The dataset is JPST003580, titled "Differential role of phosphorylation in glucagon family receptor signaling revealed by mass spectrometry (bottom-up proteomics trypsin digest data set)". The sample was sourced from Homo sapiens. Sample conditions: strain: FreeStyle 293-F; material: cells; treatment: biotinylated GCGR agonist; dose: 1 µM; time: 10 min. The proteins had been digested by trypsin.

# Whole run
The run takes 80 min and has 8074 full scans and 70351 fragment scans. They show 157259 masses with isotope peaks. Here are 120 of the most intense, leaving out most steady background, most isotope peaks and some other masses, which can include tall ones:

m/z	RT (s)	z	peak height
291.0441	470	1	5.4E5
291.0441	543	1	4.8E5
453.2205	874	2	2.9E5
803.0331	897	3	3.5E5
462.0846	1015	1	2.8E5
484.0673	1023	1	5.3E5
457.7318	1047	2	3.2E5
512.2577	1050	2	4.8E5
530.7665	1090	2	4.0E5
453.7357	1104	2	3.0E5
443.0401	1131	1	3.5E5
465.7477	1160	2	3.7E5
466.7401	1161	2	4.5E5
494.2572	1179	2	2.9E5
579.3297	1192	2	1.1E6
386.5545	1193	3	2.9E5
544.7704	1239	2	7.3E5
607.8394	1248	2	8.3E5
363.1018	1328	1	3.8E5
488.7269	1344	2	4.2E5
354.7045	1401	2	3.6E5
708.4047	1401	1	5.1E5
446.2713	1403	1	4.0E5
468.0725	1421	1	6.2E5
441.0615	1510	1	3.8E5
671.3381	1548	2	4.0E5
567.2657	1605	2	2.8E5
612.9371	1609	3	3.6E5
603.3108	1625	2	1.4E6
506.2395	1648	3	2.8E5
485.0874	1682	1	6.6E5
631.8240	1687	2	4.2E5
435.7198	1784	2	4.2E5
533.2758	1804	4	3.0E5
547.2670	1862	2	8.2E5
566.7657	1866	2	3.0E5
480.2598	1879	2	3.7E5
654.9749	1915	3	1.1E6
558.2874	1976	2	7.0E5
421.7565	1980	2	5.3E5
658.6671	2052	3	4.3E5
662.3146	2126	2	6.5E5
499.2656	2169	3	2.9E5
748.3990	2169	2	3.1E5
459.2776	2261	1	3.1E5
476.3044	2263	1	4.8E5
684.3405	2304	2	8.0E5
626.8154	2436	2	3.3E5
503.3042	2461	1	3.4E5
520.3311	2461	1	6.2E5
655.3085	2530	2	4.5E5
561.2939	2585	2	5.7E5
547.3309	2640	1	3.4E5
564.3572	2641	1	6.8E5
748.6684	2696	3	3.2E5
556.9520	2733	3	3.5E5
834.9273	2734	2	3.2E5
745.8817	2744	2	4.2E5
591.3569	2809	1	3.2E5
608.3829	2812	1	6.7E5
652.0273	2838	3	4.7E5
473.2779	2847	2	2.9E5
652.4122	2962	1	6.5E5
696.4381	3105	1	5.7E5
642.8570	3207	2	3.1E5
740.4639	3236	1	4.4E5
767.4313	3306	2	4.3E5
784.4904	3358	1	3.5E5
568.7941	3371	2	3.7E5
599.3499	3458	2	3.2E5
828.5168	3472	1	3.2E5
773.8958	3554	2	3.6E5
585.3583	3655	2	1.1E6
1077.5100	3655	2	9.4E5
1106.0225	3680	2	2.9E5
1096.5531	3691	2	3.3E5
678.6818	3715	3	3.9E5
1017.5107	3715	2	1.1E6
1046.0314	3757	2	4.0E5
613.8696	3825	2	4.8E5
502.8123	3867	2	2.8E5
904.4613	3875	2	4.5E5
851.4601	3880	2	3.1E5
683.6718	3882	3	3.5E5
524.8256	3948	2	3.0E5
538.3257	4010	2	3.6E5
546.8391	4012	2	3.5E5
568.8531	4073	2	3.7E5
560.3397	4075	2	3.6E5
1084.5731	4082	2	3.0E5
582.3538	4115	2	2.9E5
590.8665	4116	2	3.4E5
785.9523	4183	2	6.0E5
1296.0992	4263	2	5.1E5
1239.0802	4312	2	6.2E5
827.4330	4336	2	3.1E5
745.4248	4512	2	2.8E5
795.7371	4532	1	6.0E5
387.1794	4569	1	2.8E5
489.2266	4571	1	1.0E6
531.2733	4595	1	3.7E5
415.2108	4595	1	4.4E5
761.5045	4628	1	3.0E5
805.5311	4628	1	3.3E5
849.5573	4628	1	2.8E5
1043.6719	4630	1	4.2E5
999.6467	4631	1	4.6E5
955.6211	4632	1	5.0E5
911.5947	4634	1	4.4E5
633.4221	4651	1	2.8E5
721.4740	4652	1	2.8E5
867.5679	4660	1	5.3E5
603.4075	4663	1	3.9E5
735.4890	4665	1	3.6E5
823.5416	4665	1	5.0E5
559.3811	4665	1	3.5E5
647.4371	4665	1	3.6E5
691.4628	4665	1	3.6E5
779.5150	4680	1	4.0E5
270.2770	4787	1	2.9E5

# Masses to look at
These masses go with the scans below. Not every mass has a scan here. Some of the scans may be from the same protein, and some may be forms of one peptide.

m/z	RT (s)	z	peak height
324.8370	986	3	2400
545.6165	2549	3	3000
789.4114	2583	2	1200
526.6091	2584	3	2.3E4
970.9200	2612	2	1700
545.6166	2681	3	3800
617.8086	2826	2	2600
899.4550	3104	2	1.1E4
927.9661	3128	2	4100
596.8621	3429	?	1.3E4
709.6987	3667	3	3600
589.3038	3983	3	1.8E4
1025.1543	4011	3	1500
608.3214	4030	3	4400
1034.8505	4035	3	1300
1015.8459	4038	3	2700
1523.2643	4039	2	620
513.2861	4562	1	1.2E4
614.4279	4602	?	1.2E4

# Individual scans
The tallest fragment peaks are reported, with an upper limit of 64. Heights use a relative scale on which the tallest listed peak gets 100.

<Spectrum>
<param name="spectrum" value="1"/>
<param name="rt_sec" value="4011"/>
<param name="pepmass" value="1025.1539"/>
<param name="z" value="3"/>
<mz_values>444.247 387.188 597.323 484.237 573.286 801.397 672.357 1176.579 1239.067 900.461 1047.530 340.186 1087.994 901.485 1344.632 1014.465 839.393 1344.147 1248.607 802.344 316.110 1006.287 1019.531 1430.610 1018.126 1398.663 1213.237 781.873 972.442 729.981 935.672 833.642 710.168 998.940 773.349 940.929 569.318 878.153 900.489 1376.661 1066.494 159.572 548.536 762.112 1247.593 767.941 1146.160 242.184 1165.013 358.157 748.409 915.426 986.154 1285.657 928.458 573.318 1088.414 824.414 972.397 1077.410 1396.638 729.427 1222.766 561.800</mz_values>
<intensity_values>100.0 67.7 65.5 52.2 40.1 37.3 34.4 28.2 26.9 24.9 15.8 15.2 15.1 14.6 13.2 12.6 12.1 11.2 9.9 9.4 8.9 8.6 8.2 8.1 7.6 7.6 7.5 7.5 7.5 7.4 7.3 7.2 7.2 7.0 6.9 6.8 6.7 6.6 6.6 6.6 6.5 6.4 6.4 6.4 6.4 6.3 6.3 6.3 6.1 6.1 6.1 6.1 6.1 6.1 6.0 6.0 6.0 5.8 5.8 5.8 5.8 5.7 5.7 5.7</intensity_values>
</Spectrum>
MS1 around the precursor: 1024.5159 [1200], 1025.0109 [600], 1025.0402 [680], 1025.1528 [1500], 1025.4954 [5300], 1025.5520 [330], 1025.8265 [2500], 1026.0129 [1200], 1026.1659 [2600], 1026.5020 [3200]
Putative peptide: [Carbamidomethyl]-SLEPLPSSGPDFGGLGEEAEFVEVEPEAK (prob. 0.75)
Peak identities: y4 at 444.247, y5 at 573.286, y6 at 672.357, y7 at 801.397, y8 at 900.461, y9 at 1047.530, y10 at 1176.579, y11 at 1247.593, y12 at 1376.661, y14²⁺ at 781.873, y24²⁺ at 1239.067, y26²⁺ at 1344.147, b3 at 387.188, b4 at 484.237, b5 at 597.323, b14 at 1398.663, y14-NH3²⁺ at 773.349, y20-NH3²⁺ at 1066.494, internal LEP at 340.186

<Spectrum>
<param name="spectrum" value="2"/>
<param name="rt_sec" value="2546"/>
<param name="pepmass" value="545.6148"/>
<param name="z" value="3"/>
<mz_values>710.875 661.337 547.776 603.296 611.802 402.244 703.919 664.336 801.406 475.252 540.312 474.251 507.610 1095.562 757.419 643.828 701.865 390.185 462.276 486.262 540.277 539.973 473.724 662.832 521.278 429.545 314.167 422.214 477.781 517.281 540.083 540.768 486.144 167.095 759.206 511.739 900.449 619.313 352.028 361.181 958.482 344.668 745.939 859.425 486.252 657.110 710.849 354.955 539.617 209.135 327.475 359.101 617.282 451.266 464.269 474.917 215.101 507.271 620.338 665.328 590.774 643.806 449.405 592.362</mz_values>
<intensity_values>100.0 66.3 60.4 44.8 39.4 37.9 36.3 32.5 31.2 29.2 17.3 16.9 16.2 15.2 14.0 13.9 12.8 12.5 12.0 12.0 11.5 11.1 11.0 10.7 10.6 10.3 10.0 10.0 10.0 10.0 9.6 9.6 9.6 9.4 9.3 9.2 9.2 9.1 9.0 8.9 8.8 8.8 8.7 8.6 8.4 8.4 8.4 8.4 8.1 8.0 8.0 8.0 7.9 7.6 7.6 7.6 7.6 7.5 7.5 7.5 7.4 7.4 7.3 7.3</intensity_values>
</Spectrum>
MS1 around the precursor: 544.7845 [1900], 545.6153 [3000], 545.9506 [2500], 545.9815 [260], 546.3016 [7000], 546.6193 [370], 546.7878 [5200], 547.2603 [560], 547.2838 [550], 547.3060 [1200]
Putative peptide: DVVVQH[Carbamidomethyl]VHFDGLGR (prob. 0.70)
Peak identities: y4 at 402.244, y5 at 517.281, y6 at 664.336, y7 at 801.406, y8 at 900.449, y9²⁺ at 547.776, y10²⁺ at 611.802, y11²⁺ at 661.337, y12²⁺ at 710.875, y12³⁺ at 474.251, y13³⁺ at 507.271, b2 at 215.101, b3 at 314.167, b8²⁺ at 486.252, y10-NH3²⁺ at 603.296, y12-H2O²⁺ at 701.865, p-H2O³⁺ at 539.617, internal VQH[Carbamidomethyl] at 422.214, internal VVQH[Carbamidomethyl] at 521.278

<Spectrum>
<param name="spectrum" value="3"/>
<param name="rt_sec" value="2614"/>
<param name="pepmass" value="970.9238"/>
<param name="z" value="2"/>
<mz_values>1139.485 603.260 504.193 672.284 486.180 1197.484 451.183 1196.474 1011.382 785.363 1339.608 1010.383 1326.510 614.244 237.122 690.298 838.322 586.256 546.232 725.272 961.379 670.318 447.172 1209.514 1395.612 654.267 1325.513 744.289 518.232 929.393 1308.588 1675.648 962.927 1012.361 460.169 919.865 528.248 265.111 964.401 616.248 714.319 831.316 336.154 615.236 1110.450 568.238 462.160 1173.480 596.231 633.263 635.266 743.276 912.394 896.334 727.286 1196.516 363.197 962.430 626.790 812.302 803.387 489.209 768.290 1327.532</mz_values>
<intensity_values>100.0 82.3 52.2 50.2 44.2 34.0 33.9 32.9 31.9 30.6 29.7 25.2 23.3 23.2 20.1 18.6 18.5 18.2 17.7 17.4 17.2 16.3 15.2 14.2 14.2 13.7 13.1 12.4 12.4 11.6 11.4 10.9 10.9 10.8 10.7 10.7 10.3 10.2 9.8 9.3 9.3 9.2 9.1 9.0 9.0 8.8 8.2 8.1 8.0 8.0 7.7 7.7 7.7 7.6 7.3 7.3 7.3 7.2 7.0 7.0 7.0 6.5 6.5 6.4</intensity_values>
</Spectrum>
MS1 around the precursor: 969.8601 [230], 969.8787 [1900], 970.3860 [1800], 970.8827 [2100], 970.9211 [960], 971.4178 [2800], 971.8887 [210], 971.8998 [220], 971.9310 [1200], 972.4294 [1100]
Putative peptide: SSQGWSVSASDNWGETSR (prob. 0.90)
Peak identities: y3 at 363.197, y8 at 964.401, y11 at 1209.514, y12 at 1308.588, y13 at 1395.612, b5 at 546.232, b6 at 633.263, b7-H2O at 714.319

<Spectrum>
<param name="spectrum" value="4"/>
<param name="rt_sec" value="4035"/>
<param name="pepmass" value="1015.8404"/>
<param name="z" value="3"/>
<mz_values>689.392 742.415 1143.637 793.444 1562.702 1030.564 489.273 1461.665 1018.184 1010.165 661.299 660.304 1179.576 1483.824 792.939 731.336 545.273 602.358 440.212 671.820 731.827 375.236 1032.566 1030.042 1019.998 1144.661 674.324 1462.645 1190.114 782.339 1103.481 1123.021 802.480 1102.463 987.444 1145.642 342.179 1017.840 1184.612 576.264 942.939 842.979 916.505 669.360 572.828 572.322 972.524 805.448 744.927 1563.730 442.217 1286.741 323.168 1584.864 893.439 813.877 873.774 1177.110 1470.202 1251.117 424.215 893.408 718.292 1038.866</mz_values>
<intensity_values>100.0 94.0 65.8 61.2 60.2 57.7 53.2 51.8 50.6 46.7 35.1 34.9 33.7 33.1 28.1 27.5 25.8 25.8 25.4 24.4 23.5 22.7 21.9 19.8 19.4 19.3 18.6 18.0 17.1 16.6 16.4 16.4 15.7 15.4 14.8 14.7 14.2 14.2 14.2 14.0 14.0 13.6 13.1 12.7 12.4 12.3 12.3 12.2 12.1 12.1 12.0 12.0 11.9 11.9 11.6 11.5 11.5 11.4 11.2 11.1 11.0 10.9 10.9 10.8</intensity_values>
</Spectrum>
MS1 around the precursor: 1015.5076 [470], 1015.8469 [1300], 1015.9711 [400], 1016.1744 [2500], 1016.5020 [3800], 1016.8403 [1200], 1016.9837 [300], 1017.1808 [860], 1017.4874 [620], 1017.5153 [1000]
Putative peptide: GYPNIDPETDPYVTPGSVINNLSINTVR (prob. 0.99)
Peak identities: y3 at 375.236, y4 at 489.273, y5 at 602.358, y6 at 689.392, y7 at 802.480, y8 at 916.505, y9 at 1030.564, y10 at 1143.637, y10²⁺ at 572.322, y14 at 1483.824, y14²⁺ at 742.415, y15 at 1584.864, y15²⁺ at 792.939, y18²⁺ at 972.524, y19²⁺ at 1030.042, y23²⁺ at 1251.117, b5 at 545.273, b6 at 660.304, b9 at 987.444, b10 at 1102.463, b13 at 1461.665, b14 at 1562.702, y22-H2O²⁺ at 1184.612, p-NH3³⁺ at 1010.165, internal INN at 342.179, internal PNID at 440.212, y10²⁺ isotope at 572.828

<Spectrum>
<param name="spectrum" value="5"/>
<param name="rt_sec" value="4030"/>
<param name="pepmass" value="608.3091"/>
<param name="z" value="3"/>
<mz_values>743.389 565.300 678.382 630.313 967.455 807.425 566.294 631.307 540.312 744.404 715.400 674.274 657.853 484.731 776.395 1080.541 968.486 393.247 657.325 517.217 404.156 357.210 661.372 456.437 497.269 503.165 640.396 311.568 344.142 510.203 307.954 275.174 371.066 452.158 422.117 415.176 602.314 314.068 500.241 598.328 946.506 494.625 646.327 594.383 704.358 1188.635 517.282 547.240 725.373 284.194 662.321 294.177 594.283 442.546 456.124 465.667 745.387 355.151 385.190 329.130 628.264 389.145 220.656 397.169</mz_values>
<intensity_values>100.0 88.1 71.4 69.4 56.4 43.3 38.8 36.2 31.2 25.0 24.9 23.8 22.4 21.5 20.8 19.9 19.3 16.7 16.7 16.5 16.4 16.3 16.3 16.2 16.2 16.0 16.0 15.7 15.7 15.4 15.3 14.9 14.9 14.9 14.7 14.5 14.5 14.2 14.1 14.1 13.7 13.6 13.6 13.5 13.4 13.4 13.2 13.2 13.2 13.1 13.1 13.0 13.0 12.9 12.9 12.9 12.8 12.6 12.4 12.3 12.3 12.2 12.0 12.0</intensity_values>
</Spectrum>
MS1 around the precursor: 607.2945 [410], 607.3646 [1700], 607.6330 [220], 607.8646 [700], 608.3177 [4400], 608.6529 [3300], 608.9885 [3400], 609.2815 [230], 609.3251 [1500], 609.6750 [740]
Putative peptide: [Carbamidomethyl]-TKDDIIIC[Carbamidomethyl]EIGDVFK (prob. 0.60)
Peak identities: y2 at 294.177, y3 at 393.247, y5 at 565.300, y6 at 678.382, y7 at 807.425, y8 at 967.455, y9 at 1080.541, b4 at 517.217, b5 at 630.313, b6 at 743.389, b6-H2O at 725.373, b8-NH3²⁺ at 500.241, a6 at 715.400, p-H2O³⁺ at 602.314, internal DDI at 344.142

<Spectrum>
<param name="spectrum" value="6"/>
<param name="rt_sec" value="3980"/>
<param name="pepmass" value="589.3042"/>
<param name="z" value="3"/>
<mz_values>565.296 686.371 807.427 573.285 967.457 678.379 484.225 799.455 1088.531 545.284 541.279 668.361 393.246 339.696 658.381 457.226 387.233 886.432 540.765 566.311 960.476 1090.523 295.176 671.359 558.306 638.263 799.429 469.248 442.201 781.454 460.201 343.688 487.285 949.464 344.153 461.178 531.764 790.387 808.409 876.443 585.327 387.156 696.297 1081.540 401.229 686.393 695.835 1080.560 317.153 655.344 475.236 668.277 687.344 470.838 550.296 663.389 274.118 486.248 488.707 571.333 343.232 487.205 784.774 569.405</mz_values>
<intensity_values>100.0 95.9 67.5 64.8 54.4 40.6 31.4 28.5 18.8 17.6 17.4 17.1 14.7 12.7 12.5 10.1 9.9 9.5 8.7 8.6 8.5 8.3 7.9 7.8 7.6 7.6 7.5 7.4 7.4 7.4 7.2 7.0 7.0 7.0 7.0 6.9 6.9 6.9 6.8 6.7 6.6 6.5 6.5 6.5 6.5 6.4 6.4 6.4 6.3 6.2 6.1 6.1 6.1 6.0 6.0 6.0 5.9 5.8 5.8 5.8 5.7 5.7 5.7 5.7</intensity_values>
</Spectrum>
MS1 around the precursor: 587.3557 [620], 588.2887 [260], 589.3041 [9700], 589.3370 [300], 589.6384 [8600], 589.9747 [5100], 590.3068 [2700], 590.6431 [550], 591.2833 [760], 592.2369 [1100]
Putative peptide: TKDDIIIC[Carbamidomethyl]EIGDVFK (prob. 0.99)
Peak identities: y3 at 393.246, y5 at 565.296, y6 at 678.379, y6²⁺ at 339.696, y7 at 807.427, y8 at 967.457, y8²⁺ at 484.225, y9 at 1080.560, y9²⁺ at 540.765, b4 at 460.201, b5 at 573.285, b6 at 686.371, b6²⁺ at 343.688, b7 at 799.455, b9 at 1088.531, b12²⁺ at 687.344, y7-NH3 at 790.387, y9-H2O²⁺ at 531.764, b4-H2O at 442.201, b6-H2O at 668.361, b7-H2O at 781.454, internal DDII at 457.226

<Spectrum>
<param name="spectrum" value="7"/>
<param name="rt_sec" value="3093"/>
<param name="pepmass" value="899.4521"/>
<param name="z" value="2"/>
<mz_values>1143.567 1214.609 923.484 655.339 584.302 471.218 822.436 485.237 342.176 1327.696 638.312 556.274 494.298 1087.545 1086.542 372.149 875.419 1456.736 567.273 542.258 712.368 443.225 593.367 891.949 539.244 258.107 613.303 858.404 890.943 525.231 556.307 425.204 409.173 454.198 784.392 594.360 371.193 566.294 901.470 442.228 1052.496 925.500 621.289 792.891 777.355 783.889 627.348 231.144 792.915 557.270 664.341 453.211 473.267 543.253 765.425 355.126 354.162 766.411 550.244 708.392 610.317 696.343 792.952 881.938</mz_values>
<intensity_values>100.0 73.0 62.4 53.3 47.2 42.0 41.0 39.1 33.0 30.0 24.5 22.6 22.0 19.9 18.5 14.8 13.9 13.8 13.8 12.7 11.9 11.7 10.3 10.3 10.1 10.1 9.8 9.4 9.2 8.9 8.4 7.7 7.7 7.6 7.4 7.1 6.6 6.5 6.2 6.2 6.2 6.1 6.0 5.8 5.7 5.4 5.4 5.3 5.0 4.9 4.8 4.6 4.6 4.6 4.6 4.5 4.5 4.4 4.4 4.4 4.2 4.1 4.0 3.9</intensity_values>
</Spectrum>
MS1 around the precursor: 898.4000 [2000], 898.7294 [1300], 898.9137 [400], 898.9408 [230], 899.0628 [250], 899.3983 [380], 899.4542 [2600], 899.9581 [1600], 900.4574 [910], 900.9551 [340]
Putative peptide: VNQELAGYTGGDVSFIK (prob. 0.98)
Peak identities: y4 at 494.298, y5 at 593.367, y6 at 708.392, y7 at 765.425, y8 at 822.436, y9 at 923.484, y10 at 1086.542, y11 at 1143.567, y12 at 1214.609, y13 at 1327.696, y13²⁺ at 664.341, y14 at 1456.736, y15²⁺ at 792.891, b3 at 342.176, b4 at 471.218, b5 at 584.302, b6 at 655.339, b7 at 712.368, b8 at 875.419, y15-H2O²⁺ at 783.889, y15-NH3²⁺ at 784.392, b4-H2O at 453.211, b4-NH3 at 454.198, b5-H2O at 566.294, b5-NH3 at 567.273, b6-NH3 at 638.312, b8-NH3 at 858.404, a4 at 443.225, a5 at 556.307, a6 at 627.348, p-NH3²⁺ at 890.943, internal QE at 258.107, internal QEL at 371.193, internal NQE at 372.149, internal QELA at 442.228, internal NQEL at 485.237, y10 isotope at 1087.545

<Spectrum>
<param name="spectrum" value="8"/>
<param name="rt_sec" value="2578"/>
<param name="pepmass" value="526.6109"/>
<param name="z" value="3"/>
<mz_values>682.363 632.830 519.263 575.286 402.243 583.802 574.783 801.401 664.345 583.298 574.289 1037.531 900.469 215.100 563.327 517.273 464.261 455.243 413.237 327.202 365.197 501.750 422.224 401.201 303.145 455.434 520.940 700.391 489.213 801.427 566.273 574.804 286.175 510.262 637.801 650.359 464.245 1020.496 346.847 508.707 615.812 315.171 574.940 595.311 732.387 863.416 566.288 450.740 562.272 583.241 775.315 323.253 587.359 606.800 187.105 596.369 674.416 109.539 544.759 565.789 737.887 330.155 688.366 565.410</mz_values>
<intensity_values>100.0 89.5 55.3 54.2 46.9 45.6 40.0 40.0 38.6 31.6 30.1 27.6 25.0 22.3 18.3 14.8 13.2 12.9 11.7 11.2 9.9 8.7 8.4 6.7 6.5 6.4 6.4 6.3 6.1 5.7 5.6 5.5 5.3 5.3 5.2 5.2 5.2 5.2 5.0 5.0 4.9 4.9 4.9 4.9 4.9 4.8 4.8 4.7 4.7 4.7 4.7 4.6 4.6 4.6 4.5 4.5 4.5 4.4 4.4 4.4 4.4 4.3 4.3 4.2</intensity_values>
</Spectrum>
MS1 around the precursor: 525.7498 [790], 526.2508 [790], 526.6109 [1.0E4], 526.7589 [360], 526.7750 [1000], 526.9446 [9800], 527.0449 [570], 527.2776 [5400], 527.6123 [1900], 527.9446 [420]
Putative peptide: DVVVQHVHFDGLGR (prob. 0.99)
Peak identities: y4 at 402.243, y5 at 517.273, y6 at 664.345, y7 at 801.401, y7²⁺ at 401.201, y8 at 900.469, y8²⁺ at 450.740, y9 at 1037.531, y9²⁺ at 519.263, y10²⁺ at 583.298, y11²⁺ at 632.830, y11³⁺ at 422.224, y12²⁺ at 682.363, y12³⁺ at 455.243, b2 at 215.100, b4 at 413.237, y9-NH3 at 1020.496, y9-H2O²⁺ at 510.262, y10-H2O²⁺ at 574.289, y10-NH3²⁺ at 574.783, a2 at 187.105, a3 at 286.175, p-NH3³⁺ at 520.940, internal VVQ at 327.202, internal VVQH at 464.261, y10-NH3²⁺ isotope at 575.286, y10²⁺ isotope at 583.802

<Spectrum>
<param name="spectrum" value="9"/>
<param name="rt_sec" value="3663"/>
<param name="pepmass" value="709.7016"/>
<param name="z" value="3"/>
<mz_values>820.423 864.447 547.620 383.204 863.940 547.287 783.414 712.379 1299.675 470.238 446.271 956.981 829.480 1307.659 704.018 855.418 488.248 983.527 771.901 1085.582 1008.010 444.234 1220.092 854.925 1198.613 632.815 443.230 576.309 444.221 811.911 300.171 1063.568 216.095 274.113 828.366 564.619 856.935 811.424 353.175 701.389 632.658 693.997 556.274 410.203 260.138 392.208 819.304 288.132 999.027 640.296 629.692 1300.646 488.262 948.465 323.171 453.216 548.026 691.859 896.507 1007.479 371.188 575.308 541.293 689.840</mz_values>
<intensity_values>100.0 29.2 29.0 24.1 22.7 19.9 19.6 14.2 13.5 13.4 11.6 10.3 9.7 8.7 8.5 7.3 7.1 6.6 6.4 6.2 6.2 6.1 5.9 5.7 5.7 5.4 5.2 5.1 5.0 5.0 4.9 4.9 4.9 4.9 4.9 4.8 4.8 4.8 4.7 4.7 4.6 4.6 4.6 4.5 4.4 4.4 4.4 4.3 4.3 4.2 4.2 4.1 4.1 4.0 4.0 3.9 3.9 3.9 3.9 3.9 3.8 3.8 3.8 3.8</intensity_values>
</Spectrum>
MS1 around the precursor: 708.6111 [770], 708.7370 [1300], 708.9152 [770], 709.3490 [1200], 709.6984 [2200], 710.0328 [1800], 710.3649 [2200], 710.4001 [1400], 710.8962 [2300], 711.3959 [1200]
Putative peptide: LTWSPGSVTNTSLAHELWK (prob. 0.99)
Peak identities: y3 at 446.271, y4 at 575.308, y5 at 712.379, y6 at 783.414, y6²⁺ at 392.208, y7 at 896.507, y8 at 983.527, y10 at 1198.613, y11 at 1299.675, y14²⁺ at 771.901, y15²⁺ at 820.423, y16²⁺ at 863.940, y17²⁺ at 956.981, b4 at 488.248, y15-H2O²⁺ at 811.424, y15-NH3²⁺ at 811.911, y16-H2O²⁺ at 854.925, y16-NH3²⁺ at 855.418, y17-NH3²⁺ at 948.465, b3-H2O at 383.204, b4-H2O at 470.238, p-NH3³⁺ at 704.018, internal TW-CO at 260.138, internal TW at 288.132, internal LW at 300.171, internal PGSVTN at 556.274, y16²⁺ isotope at 864.447

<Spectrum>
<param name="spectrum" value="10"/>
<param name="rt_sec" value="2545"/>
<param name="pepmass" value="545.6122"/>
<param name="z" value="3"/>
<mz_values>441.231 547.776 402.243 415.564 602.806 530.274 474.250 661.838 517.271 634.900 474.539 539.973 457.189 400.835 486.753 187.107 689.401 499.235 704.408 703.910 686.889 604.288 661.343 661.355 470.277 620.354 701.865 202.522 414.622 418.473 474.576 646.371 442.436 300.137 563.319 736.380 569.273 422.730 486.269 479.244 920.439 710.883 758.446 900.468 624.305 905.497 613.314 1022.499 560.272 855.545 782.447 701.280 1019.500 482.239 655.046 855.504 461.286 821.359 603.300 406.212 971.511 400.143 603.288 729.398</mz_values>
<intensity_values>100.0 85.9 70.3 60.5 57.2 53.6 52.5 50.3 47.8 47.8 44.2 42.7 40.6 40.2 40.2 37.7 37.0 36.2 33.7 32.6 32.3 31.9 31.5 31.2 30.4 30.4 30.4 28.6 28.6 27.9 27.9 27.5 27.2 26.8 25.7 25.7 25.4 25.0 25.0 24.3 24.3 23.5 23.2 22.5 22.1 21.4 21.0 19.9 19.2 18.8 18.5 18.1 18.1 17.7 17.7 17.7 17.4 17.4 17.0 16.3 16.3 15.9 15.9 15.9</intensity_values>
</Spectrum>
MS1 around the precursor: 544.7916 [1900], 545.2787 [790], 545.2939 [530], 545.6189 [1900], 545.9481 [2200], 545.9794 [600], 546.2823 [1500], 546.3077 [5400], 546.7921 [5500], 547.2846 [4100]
Putative peptide: DVVVQH[Carbamidomethyl]VHFDGLGR (prob. 0.30); else DVVVQHVH[Carbamidomethyl]FDGLGR (prob. 0.10)
Positional isomers that this scan does not fully resolve.
Peak identities (first sequence): y4 at 402.243, y5 at 517.271, y8 at 900.468, y9²⁺ at 547.776, y11²⁺ at 661.343, y11³⁺ at 441.231, y12²⁺ at 710.883, y12³⁺ at 474.250, b8 at 971.511, y10-H2O²⁺ at 602.806, y10-NH3²⁺ at 603.288, y12-H2O²⁺ at 701.865, a2 at 187.107

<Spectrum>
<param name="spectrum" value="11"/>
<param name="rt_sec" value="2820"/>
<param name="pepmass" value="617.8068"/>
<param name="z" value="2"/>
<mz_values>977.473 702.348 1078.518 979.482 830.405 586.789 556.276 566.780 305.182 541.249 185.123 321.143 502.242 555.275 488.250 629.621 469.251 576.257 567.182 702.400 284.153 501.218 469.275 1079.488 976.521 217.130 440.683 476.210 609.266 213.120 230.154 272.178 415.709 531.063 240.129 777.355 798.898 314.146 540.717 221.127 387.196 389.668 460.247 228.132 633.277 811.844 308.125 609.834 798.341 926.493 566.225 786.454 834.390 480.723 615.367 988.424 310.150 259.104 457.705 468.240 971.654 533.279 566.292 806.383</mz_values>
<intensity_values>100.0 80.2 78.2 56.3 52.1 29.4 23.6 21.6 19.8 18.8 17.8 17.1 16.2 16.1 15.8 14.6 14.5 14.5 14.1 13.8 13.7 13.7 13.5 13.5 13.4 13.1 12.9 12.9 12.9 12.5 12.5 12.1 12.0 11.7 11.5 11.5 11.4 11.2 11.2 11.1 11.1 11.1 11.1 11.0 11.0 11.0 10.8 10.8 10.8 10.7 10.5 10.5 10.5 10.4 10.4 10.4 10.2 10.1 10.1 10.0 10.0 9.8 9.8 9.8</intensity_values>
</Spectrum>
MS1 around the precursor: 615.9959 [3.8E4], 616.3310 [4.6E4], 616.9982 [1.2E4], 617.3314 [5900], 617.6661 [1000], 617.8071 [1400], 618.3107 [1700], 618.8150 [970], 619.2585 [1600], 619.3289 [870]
Putative peptide: [Carbamidomethyl]-VTFQFSYGTK (prob. 0.85)
Peak identities: y3 at 305.182, y4 at 468.240, y5 at 555.275, y6 at 702.348, y7 at 830.405, y7²⁺ at 415.709, y8 at 977.473, y9 at 1078.518, b4 at 533.279, y8-NH3²⁺ at 480.723, b3-H2O at 387.196, a2 at 230.154, internal SYG at 308.125

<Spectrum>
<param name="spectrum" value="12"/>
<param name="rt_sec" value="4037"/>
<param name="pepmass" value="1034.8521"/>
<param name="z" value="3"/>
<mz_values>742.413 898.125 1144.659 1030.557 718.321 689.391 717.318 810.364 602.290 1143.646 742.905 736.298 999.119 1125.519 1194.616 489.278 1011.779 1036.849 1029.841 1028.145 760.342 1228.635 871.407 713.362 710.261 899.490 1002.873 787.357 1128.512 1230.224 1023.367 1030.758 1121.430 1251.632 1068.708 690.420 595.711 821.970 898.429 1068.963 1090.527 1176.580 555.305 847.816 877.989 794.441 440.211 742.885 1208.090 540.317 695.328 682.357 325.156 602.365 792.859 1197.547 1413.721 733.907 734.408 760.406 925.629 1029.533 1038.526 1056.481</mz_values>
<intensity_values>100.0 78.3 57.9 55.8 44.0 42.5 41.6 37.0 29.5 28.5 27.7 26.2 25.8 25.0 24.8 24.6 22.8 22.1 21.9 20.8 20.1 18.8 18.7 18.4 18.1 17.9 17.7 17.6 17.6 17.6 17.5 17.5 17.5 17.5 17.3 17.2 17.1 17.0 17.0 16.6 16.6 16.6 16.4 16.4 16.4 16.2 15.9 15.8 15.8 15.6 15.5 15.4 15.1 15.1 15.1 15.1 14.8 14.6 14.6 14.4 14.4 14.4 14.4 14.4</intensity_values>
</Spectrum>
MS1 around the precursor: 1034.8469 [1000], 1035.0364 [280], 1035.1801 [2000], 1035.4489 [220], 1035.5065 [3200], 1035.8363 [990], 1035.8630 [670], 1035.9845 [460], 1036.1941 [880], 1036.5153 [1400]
Putative peptide: [Carbamidomethyl]-GYPNIDPETDPYVTPGSVINNLSINTVR (prob. 0.40)
Peak identities: y4 at 489.278, y5 at 602.365, y6 at 689.391, y9 at 1030.557, y10 at 1143.646, y14²⁺ at 742.413, b5 at 602.290, b6 at 717.318, y8-NH3 at 899.490, y14-NH3²⁺ at 733.907, internal PNID at 440.211, y14-NH3²⁺ isotope at 734.408

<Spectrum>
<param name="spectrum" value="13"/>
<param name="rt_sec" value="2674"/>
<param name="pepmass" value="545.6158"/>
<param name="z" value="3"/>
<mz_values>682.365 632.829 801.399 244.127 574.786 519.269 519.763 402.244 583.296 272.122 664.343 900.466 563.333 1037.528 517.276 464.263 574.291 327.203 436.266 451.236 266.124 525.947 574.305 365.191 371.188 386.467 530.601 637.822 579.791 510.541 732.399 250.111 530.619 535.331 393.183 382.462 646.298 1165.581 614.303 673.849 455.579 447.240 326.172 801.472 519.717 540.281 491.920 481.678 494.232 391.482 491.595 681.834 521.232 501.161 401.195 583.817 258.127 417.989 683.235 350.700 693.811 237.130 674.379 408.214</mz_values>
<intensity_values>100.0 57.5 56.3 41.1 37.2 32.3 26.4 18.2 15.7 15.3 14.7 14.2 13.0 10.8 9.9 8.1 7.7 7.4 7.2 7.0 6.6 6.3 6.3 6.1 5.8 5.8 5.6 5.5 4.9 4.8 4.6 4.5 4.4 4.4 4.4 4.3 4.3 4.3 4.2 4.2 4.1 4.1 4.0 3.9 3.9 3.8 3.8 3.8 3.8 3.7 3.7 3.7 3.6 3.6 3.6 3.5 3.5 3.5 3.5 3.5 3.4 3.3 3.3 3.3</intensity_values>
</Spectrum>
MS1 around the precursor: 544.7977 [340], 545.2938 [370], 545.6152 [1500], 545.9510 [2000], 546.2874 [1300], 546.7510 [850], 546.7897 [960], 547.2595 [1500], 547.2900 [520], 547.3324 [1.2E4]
Putative peptide: [Carbamidomethyl]-DVVVQHVHFDGLGR (prob. 0.45); else D[Carbamidomethyl]VVVQHVHFDGLGR (prob. 0.20)
Positional isomers that this scan does not fully resolve.
Peak identities (first sequence): y4 at 402.244, y5 at 517.276, y6 at 664.343, y7 at 801.399, y8 at 900.466, y9 at 1037.528, y9²⁺ at 519.269, y10 at 1165.581, y10²⁺ at 583.296, y11²⁺ at 632.829, y12²⁺ at 682.365, b2 at 272.122, b3 at 371.188, y10-H2O²⁺ at 574.291, y10-NH3²⁺ at 574.786, y12-NH3²⁺ at 673.849, a2 at 244.127, internal QH at 266.124, internal VVQ at 327.203, internal VQH at 365.191, internal VVQH at 464.263

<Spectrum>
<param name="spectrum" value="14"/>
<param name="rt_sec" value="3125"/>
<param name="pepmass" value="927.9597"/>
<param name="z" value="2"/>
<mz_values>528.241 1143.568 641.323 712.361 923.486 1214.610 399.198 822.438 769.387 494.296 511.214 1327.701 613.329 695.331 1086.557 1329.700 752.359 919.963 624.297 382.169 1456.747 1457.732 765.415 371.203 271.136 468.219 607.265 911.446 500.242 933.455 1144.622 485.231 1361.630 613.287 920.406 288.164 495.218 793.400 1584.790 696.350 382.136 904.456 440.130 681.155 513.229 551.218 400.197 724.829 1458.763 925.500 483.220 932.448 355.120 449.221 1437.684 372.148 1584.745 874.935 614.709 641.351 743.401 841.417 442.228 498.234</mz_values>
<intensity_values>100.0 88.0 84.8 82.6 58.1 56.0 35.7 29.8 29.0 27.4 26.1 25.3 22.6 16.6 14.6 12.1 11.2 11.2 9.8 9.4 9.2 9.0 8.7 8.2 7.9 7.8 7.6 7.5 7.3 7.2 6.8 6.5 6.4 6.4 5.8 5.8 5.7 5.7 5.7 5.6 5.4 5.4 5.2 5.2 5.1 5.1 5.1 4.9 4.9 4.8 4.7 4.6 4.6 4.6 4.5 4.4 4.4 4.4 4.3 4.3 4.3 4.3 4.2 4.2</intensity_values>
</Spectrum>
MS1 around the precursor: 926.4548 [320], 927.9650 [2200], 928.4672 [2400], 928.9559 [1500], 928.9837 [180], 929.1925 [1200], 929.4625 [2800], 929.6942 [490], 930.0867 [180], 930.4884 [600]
Relative to scan 7, this peptide measures about 57.02 Da heavier. Shared peaks include that scan's y7, y8, y9, y10, y11, y12, y13 and y14. Shifted by that mass: scan 7's b3 to 399.198, b4 to 528.241, b5 to 641.323, b6 to 712.361, b7 to 769.387.
Putative peptide: [Carbamidomethyl]-VNQELAGYTGGDVSFIK (prob. 0.70)
Peak identities: y4 at 494.296, y7 at 765.415, y8 at 822.438, y9 at 923.486, y10 at 1086.557, y11 at 1143.568, y12 at 1214.610, y13 at 1327.701, y14 at 1456.747, y15 at 1584.790, b2 at 271.136, b3 at 399.198, b4 at 528.241, b5 at 641.323, b6 at 712.361, b7 at 769.387, b8 at 932.448, b13 at 1361.630, y16-NH3²⁺ at 841.417, b3-NH3 at 382.169, b4-NH3 at 511.214, b5-NH3 at 624.297, b6-NH3 at 695.331, b7-NH3 at 752.359, a3 at 371.203, a5 at 613.329, a8 at 904.456, internal NQE at 372.148, internal QELA at 442.228

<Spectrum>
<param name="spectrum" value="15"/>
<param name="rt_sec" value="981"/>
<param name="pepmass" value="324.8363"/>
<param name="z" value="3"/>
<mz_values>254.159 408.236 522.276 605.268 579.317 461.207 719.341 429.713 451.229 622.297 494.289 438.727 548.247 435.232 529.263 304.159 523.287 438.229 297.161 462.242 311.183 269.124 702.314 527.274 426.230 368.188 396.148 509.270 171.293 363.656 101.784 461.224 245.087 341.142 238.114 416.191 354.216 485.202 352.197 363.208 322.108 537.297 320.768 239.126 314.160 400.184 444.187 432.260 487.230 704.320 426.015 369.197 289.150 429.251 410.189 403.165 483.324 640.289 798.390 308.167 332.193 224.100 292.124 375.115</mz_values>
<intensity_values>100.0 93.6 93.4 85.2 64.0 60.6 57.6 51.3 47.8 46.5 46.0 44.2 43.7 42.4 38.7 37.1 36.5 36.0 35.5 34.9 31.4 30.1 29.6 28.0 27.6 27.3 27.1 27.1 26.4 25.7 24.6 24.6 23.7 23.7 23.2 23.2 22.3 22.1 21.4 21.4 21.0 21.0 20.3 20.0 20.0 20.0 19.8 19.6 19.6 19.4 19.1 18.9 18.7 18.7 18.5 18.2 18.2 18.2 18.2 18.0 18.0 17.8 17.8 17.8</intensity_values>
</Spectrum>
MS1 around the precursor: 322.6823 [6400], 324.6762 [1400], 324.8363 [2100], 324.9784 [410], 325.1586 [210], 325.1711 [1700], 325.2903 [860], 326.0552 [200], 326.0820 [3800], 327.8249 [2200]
Putative peptide: PRPGNFER (prob. 0.99)
Peak identities: y2 at 304.159, y3 at 451.229, y5 at 622.297, y6 at 719.341, y7²⁺ at 438.229, b2 at 254.159, b4 at 408.236, b5 at 522.276, b7 at 798.390, y4-NH3 at 548.247, y5-NH3 at 605.268, y6-NH3 at 702.314, y7-NH3²⁺ at 429.713, internal PGN at 269.124, internal RPG at 311.183, internal PGNF at 416.191

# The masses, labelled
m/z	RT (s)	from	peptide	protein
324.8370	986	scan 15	PRPGNFER	SAMM50
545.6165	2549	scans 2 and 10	DVVVQH[Carbamidomethyl]VHFDGLGR (uncertain)	SAMM50, if the peptide is right
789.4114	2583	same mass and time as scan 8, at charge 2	DVVVQHVHFDGLGR	SAMM50
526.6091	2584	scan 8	DVVVQHVHFDGLGR	SAMM50
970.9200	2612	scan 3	SSQGWSVSASDNWGETSR	TNRC6A
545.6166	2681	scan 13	[Carbamidomethyl]-DVVVQHVHFDGLGR (only a guess)	SAMM50, if the peptide is right
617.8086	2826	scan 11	[Carbamidomethyl]-VTFQFSYGTK	SAMM50
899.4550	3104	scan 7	VNQELAGYTGGDVSFIK	SAMM50
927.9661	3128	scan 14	[Carbamidomethyl]-VNQELAGYTGGDVSFIK (uncertain)	SAMM50, if the peptide is right
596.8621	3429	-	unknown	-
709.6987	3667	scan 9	LTWSPGSVTNTSLAHELWK	TNRC6A
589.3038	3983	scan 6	TKDDIIIC[Carbamidomethyl]EIGDVFK	SAMM50
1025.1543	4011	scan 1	[Carbamidomethyl]-SLEPLPSSGPDFGGLGEEAEFVEVEPEAK (uncertain)	SAMM50, if the peptide is right
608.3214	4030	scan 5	[Carbamidomethyl]-TKDDIIIC[Carbamidomethyl]EIGDVFK (uncertain)	SAMM50, if the peptide is right
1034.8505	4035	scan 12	[Carbamidomethyl]-GYPNIDPETDPYVTPGSVINNLSINTVR (only a guess)	TNRC6A, if the peptide is right
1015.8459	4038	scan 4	GYPNIDPETDPYVTPGSVINNLSINTVR	TNRC6A
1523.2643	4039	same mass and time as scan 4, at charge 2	GYPNIDPETDPYVTPGSVINNLSINTVR	TNRC6A
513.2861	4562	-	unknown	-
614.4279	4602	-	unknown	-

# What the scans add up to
- Scans 3, 4 and 9: 3 peptides of Trinucleotide repeat-containing gene 6A protein (TNRC6A, Q8NDV7). These scans cover residues 845-862, 1620-1647 and 1701-1719 of its 1962 residues. Scan 12 may belong here too.
- Scans 6, 7, 8, 11 and 15: 5 peptides of Sorting and assembly machinery component 50 homolog (SAMM50, Q9Y512). These scans cover residues 44-72, 159-168, 179-186 and 281-297 of its 469 residues. Scans 1, 2, 5, 10, 13 and 14 may belong here too.